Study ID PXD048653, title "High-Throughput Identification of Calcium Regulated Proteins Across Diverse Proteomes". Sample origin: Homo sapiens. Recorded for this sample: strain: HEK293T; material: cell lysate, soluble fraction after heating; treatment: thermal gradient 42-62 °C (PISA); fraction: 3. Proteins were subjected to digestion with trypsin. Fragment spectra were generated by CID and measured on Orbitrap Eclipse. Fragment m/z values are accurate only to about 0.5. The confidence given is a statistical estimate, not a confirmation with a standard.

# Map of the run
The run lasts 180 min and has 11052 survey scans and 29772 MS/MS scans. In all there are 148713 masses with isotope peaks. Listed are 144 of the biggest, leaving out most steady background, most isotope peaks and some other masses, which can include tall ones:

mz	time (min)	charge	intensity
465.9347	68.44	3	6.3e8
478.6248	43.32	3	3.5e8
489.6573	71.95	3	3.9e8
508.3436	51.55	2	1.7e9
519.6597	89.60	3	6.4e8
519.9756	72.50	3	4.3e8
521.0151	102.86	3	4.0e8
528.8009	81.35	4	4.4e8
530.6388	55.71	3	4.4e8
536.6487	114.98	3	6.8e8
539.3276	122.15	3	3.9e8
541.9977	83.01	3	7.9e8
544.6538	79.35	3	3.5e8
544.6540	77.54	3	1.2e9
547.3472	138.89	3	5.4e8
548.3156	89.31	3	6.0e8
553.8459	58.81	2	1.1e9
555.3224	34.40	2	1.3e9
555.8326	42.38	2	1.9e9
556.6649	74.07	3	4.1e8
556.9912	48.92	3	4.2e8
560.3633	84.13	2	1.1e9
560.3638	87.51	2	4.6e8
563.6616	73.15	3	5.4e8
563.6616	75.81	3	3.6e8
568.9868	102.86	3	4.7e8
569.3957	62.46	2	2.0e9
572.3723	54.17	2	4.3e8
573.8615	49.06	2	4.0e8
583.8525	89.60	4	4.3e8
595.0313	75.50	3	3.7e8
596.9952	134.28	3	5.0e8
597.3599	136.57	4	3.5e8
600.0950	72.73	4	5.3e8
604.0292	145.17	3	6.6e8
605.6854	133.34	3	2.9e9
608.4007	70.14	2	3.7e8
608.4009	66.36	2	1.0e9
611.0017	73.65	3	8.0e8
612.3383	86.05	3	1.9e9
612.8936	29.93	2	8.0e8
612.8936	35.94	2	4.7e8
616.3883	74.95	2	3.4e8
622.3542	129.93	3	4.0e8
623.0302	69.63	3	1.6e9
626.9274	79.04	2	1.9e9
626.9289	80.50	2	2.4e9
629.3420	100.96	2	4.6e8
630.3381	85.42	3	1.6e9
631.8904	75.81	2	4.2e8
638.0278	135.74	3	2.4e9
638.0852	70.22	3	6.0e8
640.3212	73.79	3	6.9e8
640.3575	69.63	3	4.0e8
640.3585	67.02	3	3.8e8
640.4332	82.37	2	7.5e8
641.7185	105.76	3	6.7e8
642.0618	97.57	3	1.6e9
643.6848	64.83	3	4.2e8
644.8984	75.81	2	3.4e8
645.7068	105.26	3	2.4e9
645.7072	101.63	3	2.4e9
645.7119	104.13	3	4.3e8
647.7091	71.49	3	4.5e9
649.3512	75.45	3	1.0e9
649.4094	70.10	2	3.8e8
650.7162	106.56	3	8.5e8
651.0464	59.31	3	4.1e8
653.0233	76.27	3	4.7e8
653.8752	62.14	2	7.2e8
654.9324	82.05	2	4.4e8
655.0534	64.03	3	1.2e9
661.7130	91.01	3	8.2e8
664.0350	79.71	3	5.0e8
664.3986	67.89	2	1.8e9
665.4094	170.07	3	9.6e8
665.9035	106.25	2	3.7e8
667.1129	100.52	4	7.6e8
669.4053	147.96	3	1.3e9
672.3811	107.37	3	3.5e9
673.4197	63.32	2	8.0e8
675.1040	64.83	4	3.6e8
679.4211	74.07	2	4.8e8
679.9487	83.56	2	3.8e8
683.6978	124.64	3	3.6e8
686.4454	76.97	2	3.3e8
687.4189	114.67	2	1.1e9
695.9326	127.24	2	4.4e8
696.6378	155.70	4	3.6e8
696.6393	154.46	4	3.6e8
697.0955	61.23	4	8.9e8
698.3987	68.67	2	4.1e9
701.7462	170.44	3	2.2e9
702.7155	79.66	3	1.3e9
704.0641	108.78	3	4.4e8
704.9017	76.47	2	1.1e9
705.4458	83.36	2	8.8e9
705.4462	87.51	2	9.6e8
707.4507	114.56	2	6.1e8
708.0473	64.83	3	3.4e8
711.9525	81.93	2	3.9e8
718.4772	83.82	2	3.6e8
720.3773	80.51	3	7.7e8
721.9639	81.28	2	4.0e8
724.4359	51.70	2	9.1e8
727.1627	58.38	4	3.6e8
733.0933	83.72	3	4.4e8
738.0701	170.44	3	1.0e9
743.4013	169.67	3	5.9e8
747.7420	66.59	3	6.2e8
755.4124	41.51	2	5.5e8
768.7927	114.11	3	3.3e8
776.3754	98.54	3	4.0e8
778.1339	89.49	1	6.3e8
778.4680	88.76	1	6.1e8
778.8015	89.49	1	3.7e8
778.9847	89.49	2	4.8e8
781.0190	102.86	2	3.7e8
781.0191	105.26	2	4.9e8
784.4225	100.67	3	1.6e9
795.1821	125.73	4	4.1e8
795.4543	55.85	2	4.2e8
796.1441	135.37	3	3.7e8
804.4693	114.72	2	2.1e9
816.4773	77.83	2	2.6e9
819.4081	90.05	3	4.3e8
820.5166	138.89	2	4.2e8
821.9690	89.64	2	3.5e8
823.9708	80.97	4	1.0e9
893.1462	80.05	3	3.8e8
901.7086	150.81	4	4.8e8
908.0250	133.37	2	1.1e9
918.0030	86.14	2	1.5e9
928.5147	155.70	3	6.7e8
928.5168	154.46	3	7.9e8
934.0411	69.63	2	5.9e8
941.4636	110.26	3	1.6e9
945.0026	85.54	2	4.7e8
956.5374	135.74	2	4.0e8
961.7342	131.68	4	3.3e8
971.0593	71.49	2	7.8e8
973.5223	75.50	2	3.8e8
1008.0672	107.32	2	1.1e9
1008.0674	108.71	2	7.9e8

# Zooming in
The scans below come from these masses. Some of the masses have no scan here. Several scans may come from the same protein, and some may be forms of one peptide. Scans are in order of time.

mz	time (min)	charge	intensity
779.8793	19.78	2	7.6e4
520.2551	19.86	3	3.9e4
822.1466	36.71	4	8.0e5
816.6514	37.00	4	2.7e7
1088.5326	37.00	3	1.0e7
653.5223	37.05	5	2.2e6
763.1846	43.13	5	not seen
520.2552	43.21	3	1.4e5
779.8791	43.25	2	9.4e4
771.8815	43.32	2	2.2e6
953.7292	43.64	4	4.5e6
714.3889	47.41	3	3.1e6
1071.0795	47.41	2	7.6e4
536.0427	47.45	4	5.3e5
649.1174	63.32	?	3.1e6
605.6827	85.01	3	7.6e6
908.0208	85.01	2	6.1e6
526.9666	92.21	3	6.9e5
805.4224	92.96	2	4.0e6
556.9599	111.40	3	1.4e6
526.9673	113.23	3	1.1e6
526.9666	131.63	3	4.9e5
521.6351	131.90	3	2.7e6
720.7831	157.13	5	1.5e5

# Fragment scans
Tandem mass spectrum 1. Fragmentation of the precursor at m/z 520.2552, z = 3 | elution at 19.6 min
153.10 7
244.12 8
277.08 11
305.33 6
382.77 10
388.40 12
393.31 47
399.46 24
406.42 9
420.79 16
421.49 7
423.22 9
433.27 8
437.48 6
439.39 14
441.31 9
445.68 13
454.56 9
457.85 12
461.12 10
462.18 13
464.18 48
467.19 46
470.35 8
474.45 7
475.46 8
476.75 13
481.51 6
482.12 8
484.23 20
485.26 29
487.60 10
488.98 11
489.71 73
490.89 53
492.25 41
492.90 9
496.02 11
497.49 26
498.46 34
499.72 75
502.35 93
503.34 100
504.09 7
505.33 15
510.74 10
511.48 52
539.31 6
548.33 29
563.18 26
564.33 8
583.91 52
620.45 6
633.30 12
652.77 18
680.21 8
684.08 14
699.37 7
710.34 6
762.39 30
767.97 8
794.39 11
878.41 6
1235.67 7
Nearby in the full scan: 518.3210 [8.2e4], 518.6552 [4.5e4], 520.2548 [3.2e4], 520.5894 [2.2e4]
Interpreted peaks: 489.71: b6-H2O++, 583.91: b8++, 464.18: y4, 393.31: y3, 498.46: b6++, 762.39: b4, 548.33: b7++, 563.18: y5, 399.46: y7++, 684.08: b10-H2O++, 633.30: b3, 433.27: b1, 564.33: y5 isotope, 1235.67: b9-H2O, 710.34: y6, 539.31: b7-H2O++
Putative IDs:
1. [TMTpro]-QAEESM[Oxidation]VASMR: 90%

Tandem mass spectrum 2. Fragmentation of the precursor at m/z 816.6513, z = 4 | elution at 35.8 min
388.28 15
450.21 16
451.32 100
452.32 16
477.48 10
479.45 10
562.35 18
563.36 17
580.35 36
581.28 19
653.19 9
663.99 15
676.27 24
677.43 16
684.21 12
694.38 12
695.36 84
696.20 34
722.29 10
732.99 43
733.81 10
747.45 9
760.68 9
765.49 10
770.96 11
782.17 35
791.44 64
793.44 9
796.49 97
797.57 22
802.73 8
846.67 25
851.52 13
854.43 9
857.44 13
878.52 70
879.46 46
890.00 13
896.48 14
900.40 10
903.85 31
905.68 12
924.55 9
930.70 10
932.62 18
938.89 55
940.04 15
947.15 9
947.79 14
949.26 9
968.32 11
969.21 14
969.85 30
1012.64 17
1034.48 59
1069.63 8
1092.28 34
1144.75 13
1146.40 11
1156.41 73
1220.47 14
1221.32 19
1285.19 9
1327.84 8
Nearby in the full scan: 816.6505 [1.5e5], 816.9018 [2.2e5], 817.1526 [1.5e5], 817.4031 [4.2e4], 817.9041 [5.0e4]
Interpreted peaks: 451.32: y1, 796.49: y15+++ or b10++, 695.36: y3, 1156.41: b16++, 878.52: b6, 791.44: b5, 1034.48: b14++, 879.46: b6 isotope, 732.99: b9++, 580.35: y2, 696.20: y3 isotope, 969.85: b13++, 562.35: y2-H2O, 452.32: y1 isotope, 663.99: y8++, 477.48: y5++, 900.40: y12++, 854.43: b11++, 1285.19: b18++
Putative IDs:
1. [TMTpro]-NGSLDSPGK[TMTpro]QDTEEDEEEDEK[TMTpro]: 99%

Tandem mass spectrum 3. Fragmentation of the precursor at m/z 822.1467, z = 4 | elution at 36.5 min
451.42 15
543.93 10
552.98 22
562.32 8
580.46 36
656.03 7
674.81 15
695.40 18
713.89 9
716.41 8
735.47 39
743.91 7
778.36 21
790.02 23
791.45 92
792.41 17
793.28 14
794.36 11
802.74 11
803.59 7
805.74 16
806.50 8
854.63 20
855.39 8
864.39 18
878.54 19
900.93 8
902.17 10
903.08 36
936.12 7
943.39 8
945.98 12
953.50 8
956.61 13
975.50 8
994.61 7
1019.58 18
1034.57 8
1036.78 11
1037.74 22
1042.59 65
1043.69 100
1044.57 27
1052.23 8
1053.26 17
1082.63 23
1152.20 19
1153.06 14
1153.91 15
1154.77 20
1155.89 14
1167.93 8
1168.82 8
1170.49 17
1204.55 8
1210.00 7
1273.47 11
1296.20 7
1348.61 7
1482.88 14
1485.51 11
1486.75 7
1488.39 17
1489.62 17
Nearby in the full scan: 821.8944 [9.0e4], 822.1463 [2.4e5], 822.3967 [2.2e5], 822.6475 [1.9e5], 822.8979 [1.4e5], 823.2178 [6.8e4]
Relative to scan 2, the neutral mass is about 21.98 Da heavier. Recurring here: scan 2's b5, b6, b11++, y1, y2 and y3. Shifted by that mass, divided by the ion's charge: that scan's b18++ to 1296.20.
Interpreted peaks: 791.45: b5, 580.46: y2, 1082.63: y6, 790.02: y10++, 854.63: b11++, 878.54: b6, 695.40: y3, 792.41: b5 isotope, 451.42: y1, 956.61: y20+++, 953.50: y5, 975.50: b7, 1204.55: y15++, 1348.61: y8, 1296.20: b18++
Putative IDs:
1. [TMTpro]-NGSLDSPGK[TMTpro]QDTEEDEEEDEK[TMTpro], carrying a sodium ion in place of a proton (+21.982 Da) at an undetermined site: 90%

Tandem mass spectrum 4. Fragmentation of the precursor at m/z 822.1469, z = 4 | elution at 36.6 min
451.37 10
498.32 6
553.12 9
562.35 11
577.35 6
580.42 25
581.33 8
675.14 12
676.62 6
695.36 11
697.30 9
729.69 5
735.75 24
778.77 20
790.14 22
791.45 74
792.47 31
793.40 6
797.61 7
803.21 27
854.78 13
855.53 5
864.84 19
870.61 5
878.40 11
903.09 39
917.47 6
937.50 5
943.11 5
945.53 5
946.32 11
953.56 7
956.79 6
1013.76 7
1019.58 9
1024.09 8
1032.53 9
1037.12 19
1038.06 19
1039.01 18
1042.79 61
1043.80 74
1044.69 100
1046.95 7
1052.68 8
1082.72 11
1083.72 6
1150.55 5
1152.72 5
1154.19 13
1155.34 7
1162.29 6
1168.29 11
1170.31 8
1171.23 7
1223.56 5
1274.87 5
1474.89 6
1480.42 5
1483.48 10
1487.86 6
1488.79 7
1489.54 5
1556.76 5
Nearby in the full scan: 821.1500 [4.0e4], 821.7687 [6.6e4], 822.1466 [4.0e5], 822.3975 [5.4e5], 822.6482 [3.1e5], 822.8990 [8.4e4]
Same precursor as scan 3 and at about the same time. Shared peaks include scan 3's b6, b11++, y1, y2, y3, y5, y6 and y10++.
Interpreted peaks: 791.45: b5, 792.47: b5 isotope, 580.42: y2, 790.14: y10++, 854.78: b11++, 675.14: y8++, 1082.72: y6, 878.40: b6, 695.36: y3, 562.35: y2-H2O, 451.37: y1, 1032.53: b8, 581.33: y2 isotope, 953.56: y5, 1083.72: y6 isotope
Putative IDs:
1. [TMTpro]-NGSLDSPGK[TMTpro]QDTEEDEEEDEK[TMTpro] with a sodium ion in place of a proton (+21.982 Da); the site is not settled: 90%

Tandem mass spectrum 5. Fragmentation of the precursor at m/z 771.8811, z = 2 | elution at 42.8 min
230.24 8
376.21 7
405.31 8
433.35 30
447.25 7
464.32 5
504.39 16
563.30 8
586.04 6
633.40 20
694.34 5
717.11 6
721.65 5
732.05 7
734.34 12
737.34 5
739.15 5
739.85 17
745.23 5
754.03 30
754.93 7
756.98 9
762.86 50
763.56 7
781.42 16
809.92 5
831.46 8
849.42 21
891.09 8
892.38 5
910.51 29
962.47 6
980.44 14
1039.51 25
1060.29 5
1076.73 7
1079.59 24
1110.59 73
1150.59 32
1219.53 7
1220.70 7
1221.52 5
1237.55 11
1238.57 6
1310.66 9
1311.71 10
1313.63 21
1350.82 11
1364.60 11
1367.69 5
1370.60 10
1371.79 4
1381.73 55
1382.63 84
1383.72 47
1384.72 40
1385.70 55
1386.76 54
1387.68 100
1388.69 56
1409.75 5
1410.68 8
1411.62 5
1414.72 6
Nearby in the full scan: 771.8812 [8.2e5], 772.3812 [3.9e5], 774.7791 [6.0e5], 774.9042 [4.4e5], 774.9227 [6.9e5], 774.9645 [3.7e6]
Compared with scan 1, the neutral mass is about 16.00 Da lighter. Shared peaks include that scan's b1, b3, y4 and y5. Moved by the same mass: that scan's y6 to 694.34.
Interpreted peaks: 1110.59: y10, 762.86: precursor-H2O++, 1150.59: b8, 433.35: b1, 910.51: y8, 1039.51: y9, 1079.59: b7, 849.42: b5, 633.40: b3, 781.42: y7, 504.39: b2, 980.44: b6, 734.34: a4, 1350.82: b10-H2O, 1237.55: b9, 405.31: a1, 563.30: y5, 831.46: b5-H2O, 1220.70: b9-NH3, 447.25: y4-NH3, 376.21: y3-NH3, 962.47: b6-H2O, 1238.57: b9 isotope, 1221.52: b9-NH3 isotope, 892.38: y8-H2O, 694.34: y6, 464.32: y4
Putative IDs:
1. [TMTpro]-QAEESMVASMR: 99%

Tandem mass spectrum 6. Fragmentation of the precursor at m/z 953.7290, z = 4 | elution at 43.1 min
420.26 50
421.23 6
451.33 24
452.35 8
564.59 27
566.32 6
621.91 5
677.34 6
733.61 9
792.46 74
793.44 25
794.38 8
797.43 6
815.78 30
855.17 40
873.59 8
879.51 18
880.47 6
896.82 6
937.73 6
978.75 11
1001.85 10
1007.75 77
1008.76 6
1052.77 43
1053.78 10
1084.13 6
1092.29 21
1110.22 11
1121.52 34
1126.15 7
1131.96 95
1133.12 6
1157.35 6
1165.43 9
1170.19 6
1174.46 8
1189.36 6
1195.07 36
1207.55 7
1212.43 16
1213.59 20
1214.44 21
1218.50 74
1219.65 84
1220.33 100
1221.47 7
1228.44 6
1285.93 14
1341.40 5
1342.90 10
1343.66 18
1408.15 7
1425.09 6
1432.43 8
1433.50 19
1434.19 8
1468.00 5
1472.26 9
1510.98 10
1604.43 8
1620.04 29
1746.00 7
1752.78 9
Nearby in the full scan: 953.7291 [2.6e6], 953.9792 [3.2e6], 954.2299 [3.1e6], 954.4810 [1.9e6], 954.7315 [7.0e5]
Compared with scan 3, the neutral mass is about 526.33 Da heavier. The peaks in common include that scan's y1. Shifted by that mass, divided by the ion's charge: that scan's y10++ to 1052.77 (y12++ here), y20+++ to 1131.96 (y22+++ here).
Interpreted peaks: 1131.96: y22+++, 1007.75: y18+++, 792.46: b5, 420.26: b1, 1052.77: y12++, 855.17: b11++, 1121.52: b22+++, 815.78: y8++, 564.59: y4++, 793.44: b5 isotope, 451.33: y1, 1092.29: b15++, 879.51: b6, 1285.93: b18++, 978.75: y17+++, 1110.22: y13++, 1510.98: y18++, 733.61: b9++, 452.35: y1 isotope, 880.47: b6 isotope, 566.32: y2, 421.23: b1 isotope, 797.43: b10++, 937.73: y10++, 677.34: b4, 621.91: y5++
Putative IDs:
1. [TMTpro]-N[Deamidated]GSLDSPGK[TMTpro]QDTEEDEEEDEK[TMTpro]DK[TMTpro]: 95%

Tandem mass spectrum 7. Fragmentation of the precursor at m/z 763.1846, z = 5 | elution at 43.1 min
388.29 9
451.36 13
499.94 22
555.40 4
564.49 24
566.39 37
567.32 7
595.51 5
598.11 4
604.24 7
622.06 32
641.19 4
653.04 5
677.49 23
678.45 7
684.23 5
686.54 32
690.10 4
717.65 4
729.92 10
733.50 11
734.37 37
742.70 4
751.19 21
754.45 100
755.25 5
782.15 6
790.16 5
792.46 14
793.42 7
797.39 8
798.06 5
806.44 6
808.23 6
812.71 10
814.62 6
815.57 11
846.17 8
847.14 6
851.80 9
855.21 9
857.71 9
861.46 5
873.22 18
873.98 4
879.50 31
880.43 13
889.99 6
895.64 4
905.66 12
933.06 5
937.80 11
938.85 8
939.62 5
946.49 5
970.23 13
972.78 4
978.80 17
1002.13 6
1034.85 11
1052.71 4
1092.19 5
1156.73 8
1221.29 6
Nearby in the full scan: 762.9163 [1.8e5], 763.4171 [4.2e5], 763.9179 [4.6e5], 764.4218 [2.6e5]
Same neutral mass as scan 6, in a different charge state and at about the same time. Shared peaks include scan 6's b15++, y1, y2, y5++, y8++, y10++, y12++ and y17+++.
Interpreted peaks: 566.39: y2, 686.54: y6++, 622.06: y5++, 879.50: b6, 564.49: y4++ or b3, 677.49: b4, 499.94: y3++, 751.19: y7++, 873.22: y9++, 978.80: y17+++, 792.46: b5, 451.36: y1, 970.23: b13++, 880.43: b6 isotope, 905.66: b12++, 1034.85: b14++, 733.50: b9++, 937.80: y10++, 815.57: y8++, 855.21: b11++, 846.17: b11-H2O++, 797.39: b10++, 1156.73: b16++, 793.42: b5 isotope, 678.45: b4 isotope, 567.32: y2 isotope, 1002.13: y11++, 1221.29: b17++, 1092.19: b15++, 861.46: b6-H2O, 1052.71: y12++
Putative IDs:
1. [TMTpro]-N[Deamidated]GSLDSPGK[TMTpro]QDTEEDEEEDEK[TMTpro]DK[TMTpro]: 95%

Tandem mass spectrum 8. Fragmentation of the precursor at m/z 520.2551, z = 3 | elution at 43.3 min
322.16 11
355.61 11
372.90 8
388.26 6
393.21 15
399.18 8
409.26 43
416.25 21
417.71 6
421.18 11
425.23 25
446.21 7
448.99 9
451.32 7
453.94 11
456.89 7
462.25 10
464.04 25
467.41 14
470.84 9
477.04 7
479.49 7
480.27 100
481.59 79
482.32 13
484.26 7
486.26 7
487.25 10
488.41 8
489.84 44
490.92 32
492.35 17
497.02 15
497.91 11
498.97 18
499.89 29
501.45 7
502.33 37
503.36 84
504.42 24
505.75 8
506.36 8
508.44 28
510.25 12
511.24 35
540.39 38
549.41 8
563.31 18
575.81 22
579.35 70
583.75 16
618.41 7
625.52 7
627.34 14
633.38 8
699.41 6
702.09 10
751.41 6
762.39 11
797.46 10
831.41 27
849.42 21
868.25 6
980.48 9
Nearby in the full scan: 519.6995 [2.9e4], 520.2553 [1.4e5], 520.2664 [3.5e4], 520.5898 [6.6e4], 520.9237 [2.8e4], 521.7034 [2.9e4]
Same precursor as scan 1, but 24 min later. A modification may sit on another residue here, which would move the fragments between the two sites. Shared peaks include that scan's b3, b4 and y7++.
Interpreted peaks: 480.27: y4, 579.35: y5, 409.26: y3, 540.39: b7++, 425.23: b5++, 464.04: y8++, 575.81: b8++, 849.42: b5, 416.25: b5-H2O++, 355.61: y6++, 322.16: y2, 762.39: b4, 462.25: y4-H2O, 797.46: y7, 980.48: b6, 633.38: b3, 399.18: y7++, 486.26: b2-H2O
Putative IDs:
1. [TMTpro]-QAEESMVASM[Oxidation]R: 98%

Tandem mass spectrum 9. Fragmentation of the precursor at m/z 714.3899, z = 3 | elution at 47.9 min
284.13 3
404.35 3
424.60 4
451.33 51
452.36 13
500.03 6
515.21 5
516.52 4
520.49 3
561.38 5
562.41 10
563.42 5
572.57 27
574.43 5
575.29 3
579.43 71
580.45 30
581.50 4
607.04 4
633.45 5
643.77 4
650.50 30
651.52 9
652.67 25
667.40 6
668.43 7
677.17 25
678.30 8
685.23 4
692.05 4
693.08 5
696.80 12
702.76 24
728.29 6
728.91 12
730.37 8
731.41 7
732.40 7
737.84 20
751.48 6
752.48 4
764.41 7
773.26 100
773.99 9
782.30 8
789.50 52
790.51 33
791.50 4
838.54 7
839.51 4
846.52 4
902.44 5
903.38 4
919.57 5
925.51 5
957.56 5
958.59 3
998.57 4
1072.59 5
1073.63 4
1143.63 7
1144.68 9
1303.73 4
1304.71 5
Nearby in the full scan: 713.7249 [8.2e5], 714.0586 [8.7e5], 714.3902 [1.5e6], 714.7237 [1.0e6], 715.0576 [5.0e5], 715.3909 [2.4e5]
Interpreted peaks: 773.26: b14-H2O++, 579.43: y2, 789.50: b6, 451.33: y1, 790.51: b6 isotope, 650.50: y3, 580.45: y2 isotope, 572.57: b10++, 652.67: b11++, 677.17: y10++, 737.84: b13-H2O++ or b13-NH3++, 452.36: y1 isotope, 562.41: y2-NH3, 651.52: y3 isotope, 838.54: y5, 1143.63: b10, 751.48: y4, 1072.59: b9, 561.38: y2-H2O, 957.56: b8, 574.43: b3, 839.51: y5 isotope, 1073.63: b9 isotope, 1303.73: b11, 998.57: y6, 404.35: b1, 958.59: b8 isotope
Putative IDs:
1. [TMTpro]-VGLSGAPADAC[Carbamidomethyl]STAQK[TMTpro]: 99%

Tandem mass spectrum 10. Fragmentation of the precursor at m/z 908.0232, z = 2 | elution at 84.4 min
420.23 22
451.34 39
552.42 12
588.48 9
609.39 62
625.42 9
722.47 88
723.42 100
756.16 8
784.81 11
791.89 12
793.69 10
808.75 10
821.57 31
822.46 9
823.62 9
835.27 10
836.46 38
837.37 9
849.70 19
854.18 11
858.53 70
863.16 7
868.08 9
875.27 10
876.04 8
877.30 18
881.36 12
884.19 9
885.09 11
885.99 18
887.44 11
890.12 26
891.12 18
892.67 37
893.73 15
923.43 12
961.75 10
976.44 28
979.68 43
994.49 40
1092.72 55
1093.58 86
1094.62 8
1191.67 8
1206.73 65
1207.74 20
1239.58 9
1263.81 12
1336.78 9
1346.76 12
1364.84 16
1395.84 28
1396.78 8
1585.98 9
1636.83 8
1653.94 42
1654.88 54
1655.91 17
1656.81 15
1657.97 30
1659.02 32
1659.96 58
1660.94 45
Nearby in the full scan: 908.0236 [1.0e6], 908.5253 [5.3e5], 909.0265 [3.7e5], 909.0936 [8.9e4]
Interpreted peaks: 723.42: b4, 722.47: y4, 1093.58: b8, 1206.73: b9, 609.39: y3, 1092.72: y8, 979.68: y7, 994.49: b7, 451.34: y1, 836.46: b5, 892.67: y6, 821.57: y5, 976.44: b7-H2O, 1395.84: y11, 420.23: b1, 1207.74: y9, 1364.84: b11, 893.73: y6 isotope, 1263.81: b10, 552.42: y2, 923.43: b6, 1346.76: b11-H2O, 822.46: y5 isotope, 1336.78: a11, 837.37: b5 isotope, 1396.78: y11 isotope, 1094.62: b8 isotope
Putative IDs:
1. [TMTpro]-DSTDISAVLGTK[TMTpro]: 99%

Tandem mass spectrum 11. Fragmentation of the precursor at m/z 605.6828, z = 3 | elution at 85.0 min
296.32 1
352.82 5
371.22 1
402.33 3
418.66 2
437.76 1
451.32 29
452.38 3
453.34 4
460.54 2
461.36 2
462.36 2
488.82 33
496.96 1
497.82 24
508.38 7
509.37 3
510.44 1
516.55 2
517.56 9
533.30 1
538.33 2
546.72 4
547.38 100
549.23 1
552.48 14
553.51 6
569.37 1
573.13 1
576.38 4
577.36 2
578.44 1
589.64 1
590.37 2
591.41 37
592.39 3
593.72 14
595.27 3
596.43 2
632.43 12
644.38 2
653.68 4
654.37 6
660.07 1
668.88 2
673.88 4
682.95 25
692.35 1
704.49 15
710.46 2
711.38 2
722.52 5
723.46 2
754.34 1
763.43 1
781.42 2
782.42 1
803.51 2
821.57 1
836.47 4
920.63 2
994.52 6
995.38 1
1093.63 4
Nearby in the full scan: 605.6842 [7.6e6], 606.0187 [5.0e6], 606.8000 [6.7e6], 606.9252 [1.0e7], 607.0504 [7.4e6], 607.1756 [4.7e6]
The same neutral mass as scan 10, at another charge. Recurring here: scan 10's b5, b7, b8, y1, y2 and y4.
Interpreted peaks: 591.41: y3-H2O, 488.82: b7-H2O++, 451.32: y1, 682.95: b11++, 497.82: b7++, 704.49: y4-H2O, 552.48: y2, 632.43: b10++, 994.52: b7, 553.51: y2 isotope, 722.52: y4, 1093.63: b8, 673.88: b11-H2O++, 453.34: b6-H2O++, 836.47: b5, 452.38: y1 isotope, 462.36: b6++, 590.37: b3-H2O, 995.38: b7 isotope
Putative IDs:
1. [TMTpro]-DSTDISAVLGTK[TMTpro]: 99%

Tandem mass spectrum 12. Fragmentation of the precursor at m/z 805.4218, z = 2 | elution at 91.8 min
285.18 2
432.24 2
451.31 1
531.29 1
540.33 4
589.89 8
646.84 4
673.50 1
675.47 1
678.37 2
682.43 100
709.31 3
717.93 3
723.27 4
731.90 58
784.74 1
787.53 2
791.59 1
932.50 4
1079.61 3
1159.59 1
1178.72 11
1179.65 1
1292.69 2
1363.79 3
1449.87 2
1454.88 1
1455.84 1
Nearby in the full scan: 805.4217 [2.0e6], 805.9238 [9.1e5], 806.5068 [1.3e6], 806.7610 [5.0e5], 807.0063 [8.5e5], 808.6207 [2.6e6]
Interpreted peaks: 1178.72: b7, 932.50: b5, 1079.61: b6, 1363.79: b9, 787.53: b4-NH3, 432.24: y4, 1292.69: b8, 1179.65: b7 isotope, 675.47: b3
Putative IDs:
1. [TMTpro]-LQEEQFVNAVE: 90%

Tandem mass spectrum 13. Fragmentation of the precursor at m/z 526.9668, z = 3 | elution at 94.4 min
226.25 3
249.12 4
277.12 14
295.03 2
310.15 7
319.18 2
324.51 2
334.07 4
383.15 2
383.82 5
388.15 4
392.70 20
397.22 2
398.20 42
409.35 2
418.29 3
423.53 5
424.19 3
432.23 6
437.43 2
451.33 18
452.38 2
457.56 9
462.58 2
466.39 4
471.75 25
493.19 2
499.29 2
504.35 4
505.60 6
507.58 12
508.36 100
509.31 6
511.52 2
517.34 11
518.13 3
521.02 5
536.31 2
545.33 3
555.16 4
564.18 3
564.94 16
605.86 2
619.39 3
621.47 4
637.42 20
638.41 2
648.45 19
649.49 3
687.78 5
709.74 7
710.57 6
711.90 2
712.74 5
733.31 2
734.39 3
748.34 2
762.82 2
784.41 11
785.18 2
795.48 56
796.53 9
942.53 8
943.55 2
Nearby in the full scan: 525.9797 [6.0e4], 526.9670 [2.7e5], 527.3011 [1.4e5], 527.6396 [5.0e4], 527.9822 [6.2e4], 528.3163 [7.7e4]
Interpreted peaks: 508.36: y2, 795.48: b4, 398.20: b4++, 471.75: b5++, 637.42: y3, 392.70: y4++, 648.45: b3, 451.33: y1, 564.94: b7++, 784.41: y4, 517.34: b2, 796.53: b4 isotope, 942.53: b5, 509.31: y2 isotope, 466.39: y5++, 418.29: b1, 619.39: y3-H2O, 649.49: b3 isotope, 452.38: y1 isotope, 943.55: b5 isotope, 536.31: b6++, 638.41: y3 isotope
Putative IDs:
1. [TMTpro]-LVMM[Oxidation]FEGK[TMTpro]: 98%

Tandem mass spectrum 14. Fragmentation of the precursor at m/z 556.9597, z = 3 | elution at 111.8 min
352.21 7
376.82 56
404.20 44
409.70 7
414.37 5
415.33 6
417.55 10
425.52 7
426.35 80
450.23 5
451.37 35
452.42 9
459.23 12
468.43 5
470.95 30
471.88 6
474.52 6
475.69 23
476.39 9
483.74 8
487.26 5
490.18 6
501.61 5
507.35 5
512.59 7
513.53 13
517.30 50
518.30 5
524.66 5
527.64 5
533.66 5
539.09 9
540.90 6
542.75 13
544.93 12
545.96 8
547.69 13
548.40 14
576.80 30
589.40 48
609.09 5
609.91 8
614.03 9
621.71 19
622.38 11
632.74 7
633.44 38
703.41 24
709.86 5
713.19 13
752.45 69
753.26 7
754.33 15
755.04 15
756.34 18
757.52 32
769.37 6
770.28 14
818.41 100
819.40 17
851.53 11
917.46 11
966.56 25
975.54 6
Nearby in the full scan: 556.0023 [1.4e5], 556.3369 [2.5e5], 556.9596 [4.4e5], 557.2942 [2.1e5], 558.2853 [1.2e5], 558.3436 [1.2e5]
Interpreted peaks: 818.41: y6, 426.35: b5++, 752.45: b4, 517.30: y4, 589.40: b3, 404.20: y3, 633.44: y10++ or b8++, 576.80: b7++, 966.56: b6, 703.41: y5, 819.40: y6 isotope, 459.23: y7++, 917.46: y7, 851.53: b5, 409.70: y6++, 352.21: y5++, 753.26: b4 isotope, 540.90: y8++, 518.30: y4 isotope
Putative IDs:
1. [TMTpro]-VANYVDWINDR: 99%

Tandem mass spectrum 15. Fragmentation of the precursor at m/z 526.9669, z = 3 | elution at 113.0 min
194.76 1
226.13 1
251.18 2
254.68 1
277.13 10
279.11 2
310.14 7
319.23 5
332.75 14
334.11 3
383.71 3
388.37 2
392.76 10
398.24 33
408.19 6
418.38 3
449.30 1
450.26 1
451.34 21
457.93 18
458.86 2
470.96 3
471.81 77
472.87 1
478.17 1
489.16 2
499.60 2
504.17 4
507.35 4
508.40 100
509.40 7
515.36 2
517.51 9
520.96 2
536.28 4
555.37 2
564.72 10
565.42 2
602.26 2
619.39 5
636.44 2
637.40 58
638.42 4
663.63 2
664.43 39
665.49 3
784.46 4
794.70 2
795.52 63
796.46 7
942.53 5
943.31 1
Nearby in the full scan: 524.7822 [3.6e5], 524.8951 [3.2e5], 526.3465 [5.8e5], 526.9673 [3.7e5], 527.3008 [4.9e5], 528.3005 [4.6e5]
Same precursor as scan 13, but 19 min later. A modification may sit on another residue here, which would move the fragments between the two sites. Shared peaks include scan 13's b5++, b6++, b7++, y1, y2, y3, y4 and y4++.
Interpreted peaks: 508.40: y2, 471.81: b5++, 795.52: b4, 637.40: y3, 664.43: b3, 398.24: b4++, 451.34: y1, 332.75: b3++, 392.76: y4++, 564.72: b7++, 517.51: b2, 509.40: y2 isotope, 796.46: b4 isotope, 942.53: b5, 619.39: y3-H2O, 319.23: y3++, 536.28: b6++, 784.46: y4, 638.42: y3 isotope, 418.38: b1, 665.49: b3 isotope, 383.71: y4-H2O++
Putative IDs:
1. [TMTpro]-LVM[Oxidation]MFEGK[TMTpro]: 99%

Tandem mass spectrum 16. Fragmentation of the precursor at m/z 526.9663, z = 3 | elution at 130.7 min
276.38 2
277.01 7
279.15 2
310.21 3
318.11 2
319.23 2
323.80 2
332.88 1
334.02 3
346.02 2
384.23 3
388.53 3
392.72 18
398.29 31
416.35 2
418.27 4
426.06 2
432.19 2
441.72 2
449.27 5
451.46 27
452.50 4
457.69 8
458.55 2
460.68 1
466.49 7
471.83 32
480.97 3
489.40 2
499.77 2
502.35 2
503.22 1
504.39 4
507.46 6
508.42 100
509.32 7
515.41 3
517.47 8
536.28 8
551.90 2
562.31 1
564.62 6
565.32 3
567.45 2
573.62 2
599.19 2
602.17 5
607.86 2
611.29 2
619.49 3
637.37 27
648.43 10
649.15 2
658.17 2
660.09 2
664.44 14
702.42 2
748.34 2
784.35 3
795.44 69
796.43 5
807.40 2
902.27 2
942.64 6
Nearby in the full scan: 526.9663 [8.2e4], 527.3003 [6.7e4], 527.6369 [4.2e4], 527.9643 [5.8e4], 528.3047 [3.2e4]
Same precursor as scan 13, but 36 min later. A modification may sit on another residue here, which would move the fragments between the two sites. The peaks in common include that scan's b4++, b5, b5++, b6++, y1, y2, y3 and y4++.
Interpreted peaks: 508.42: y2, 795.44: b4, 471.83: b5++, 398.29: b4++, 637.37: y3, 451.46: y1, 392.72: y4++, 664.44: b3, 517.47: b2, 536.28: b6++, 509.32: y2 isotope, 942.64: b5, 796.43: b4 isotope, 418.27: b1, 452.50: y1 isotope, 619.49: y3-H2O, 489.40: a2
Putative IDs:
1. [TMTpro]-LVM[Oxidation]MFEGK[TMTpro]: 60%
2. [TMTpro]-LVMM[Oxidation]FEGK[TMTpro]: 35%
Positional isomers that this scan does not fully resolve.

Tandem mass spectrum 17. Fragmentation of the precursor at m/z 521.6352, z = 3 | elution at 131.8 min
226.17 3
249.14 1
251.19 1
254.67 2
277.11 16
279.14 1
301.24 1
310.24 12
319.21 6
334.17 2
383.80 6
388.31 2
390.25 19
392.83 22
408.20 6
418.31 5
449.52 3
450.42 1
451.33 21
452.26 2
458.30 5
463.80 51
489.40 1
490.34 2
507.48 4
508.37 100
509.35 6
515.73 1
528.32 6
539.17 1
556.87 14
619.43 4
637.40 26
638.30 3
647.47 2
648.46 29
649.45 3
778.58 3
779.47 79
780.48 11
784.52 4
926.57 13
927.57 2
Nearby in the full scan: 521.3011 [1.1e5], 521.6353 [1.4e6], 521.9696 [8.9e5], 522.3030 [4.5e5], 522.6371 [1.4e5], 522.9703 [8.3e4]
Relative to scan 13, this peptide measures about 15.99 Da lighter. Shared peaks include scan 13's b1, b3, y1, y2, y3, y4 and y4++. Shifted by that mass, divided by the ion's charge: scan 13's b4 to 779.47, b5 to 926.57, b5++ to 463.80, b6++ to 528.32, b7++ to 556.87.
Interpreted peaks: 508.37: y2, 779.47: b4, 463.80: b5++, 648.46: b3, 637.40: y3, 392.83: y4++, 451.33: y1, 390.25: b4++ or a1, 556.87: b7++, 926.57: b5, 780.48: b4 isotope, 319.21: y3++, 509.35: y2 isotope, 383.80: y4-H2O++, 528.32: b6++, 458.30: y5++, 418.31: b1, 619.43: y3-H2O, 784.52: y4, 226.17: y1++, 649.45: b3 isotope, 638.30: y3 isotope, 927.57: b5 isotope, 452.26: y1 isotope
Putative IDs:
1. [TMTpro]-LVMMFEGK[TMTpro]: 99%

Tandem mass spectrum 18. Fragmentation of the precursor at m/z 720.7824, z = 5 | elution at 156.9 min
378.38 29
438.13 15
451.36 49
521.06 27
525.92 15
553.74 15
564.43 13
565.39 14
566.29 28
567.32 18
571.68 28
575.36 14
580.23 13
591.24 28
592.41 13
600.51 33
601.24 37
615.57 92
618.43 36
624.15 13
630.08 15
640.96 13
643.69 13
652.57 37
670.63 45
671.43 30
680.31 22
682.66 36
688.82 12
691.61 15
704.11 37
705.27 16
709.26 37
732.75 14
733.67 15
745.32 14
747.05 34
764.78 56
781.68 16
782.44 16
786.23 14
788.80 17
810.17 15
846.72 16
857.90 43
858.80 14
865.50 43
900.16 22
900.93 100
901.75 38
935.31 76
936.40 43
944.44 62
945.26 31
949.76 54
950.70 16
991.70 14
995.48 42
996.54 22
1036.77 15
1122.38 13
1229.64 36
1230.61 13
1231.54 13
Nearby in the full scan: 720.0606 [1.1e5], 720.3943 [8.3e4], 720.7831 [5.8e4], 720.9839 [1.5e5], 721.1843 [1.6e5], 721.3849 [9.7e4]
Interpreted peaks: 900.93: y15++, 615.57: y10++, 944.44: b14++, 857.90: y14++, 995.48: y8, 704.11: y6, 601.24: y15+++, 618.43: b3, 1229.64: y10, 378.38: b4++, 591.24: y5, 996.54: y8 isotope, 705.27: y6 isotope, 592.41: y5 isotope, 1122.38: b17++, 1230.61: y10 isotope
Putative IDs:
1. [TMTpro]-VLTHFFEREPPAASWAVQPHYQLPTAFR: 99%

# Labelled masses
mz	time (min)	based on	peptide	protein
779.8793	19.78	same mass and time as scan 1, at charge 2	[TMTpro]-QAEESM[Oxidation]VASMR	ARFGAP2
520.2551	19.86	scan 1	[TMTpro]-QAEESM[Oxidation]VASMR	ARFGAP2
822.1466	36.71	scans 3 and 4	[TMTpro]-NGSLDSPGK[TMTpro]QDTEEDEEEDEK[TMTpro] and a sodium ion in place of a proton (+21.982 Da), position not fixed by the fragments	NUDC
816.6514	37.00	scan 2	[TMTpro]-NGSLDSPGK[TMTpro]QDTEEDEEEDEK[TMTpro]	NUDC
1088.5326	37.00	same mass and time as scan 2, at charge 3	[TMTpro]-NGSLDSPGK[TMTpro]QDTEEDEEEDEK[TMTpro]	NUDC
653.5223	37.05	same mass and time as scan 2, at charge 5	[TMTpro]-NGSLDSPGK[TMTpro]QDTEEDEEEDEK[TMTpro]	NUDC
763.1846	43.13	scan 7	[TMTpro]-N[Deamidated]GSLDSPGK[TMTpro]QDTEEDEEEDEK[TMTpro]DK[TMTpro]	NUDC
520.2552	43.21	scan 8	[TMTpro]-QAEESMVASM[Oxidation]R	ARFGAP2
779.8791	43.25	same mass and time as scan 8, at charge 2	[TMTpro]-QAEESMVASM[Oxidation]R	ARFGAP2
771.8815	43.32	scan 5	[TMTpro]-QAEESMVASMR	ARFGAP2
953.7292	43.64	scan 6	[TMTpro]-N[Deamidated]GSLDSPGK[TMTpro]QDTEEDEEEDEK[TMTpro]DK[TMTpro]	NUDC
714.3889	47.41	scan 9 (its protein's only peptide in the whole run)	[TMTpro]-VGLSGAPADAC[Carbamidomethyl]STAQK[TMTpro]	CMAS (rests on one peptide)
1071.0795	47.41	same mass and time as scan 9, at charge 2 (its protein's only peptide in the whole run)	[TMTpro]-VGLSGAPADAC[Carbamidomethyl]STAQK[TMTpro]	CMAS (rests on one peptide)
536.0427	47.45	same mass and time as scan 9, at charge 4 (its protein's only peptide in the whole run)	[TMTpro]-VGLSGAPADAC[Carbamidomethyl]STAQK[TMTpro]	CMAS (rests on one peptide)
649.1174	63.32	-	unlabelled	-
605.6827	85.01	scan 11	[TMTpro]-DSTDISAVLGTK[TMTpro]	TACC1
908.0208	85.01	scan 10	[TMTpro]-DSTDISAVLGTK[TMTpro]	TACC1
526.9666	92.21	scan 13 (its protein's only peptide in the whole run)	[TMTpro]-LVMM[Oxidation]FEGK[TMTpro]	AIF1L (rests on one peptide)
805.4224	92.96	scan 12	[TMTpro]-LQEEQFVNAVE	PM20D2
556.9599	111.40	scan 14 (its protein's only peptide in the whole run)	[TMTpro]-VANYVDWINDR	HGFAC (rests on one peptide)
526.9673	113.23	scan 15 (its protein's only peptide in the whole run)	[TMTpro]-LVM[Oxidation]MFEGK[TMTpro]	AIF1L (rests on one peptide)
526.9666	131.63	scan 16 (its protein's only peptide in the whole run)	[TMTpro]-LVM[Oxidation]MFEGK[TMTpro] (site uncertain)	AIF1L (rests on one peptide)
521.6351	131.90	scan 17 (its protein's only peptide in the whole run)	[TMTpro]-LVMMFEGK[TMTpro]	AIF1L (rests on one peptide)
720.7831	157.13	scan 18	[TMTpro]-VLTHFFEREPPAASWAVQPHYQLPTAFR	PM20D2

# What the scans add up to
- Scans 2, 3, 4, 6 and 7: 2 peptides of Nuclear migration protein nudC (NUDC, Q9Y266). These scans cover residues 134-156 of its 331 residues.
- Scans 12 and 18: 2 peptides of Xaa-Arg dipeptidase (PM20D2, Q8IYS1). These scans cover residues 61-88 and 426-436 of its 436 residues.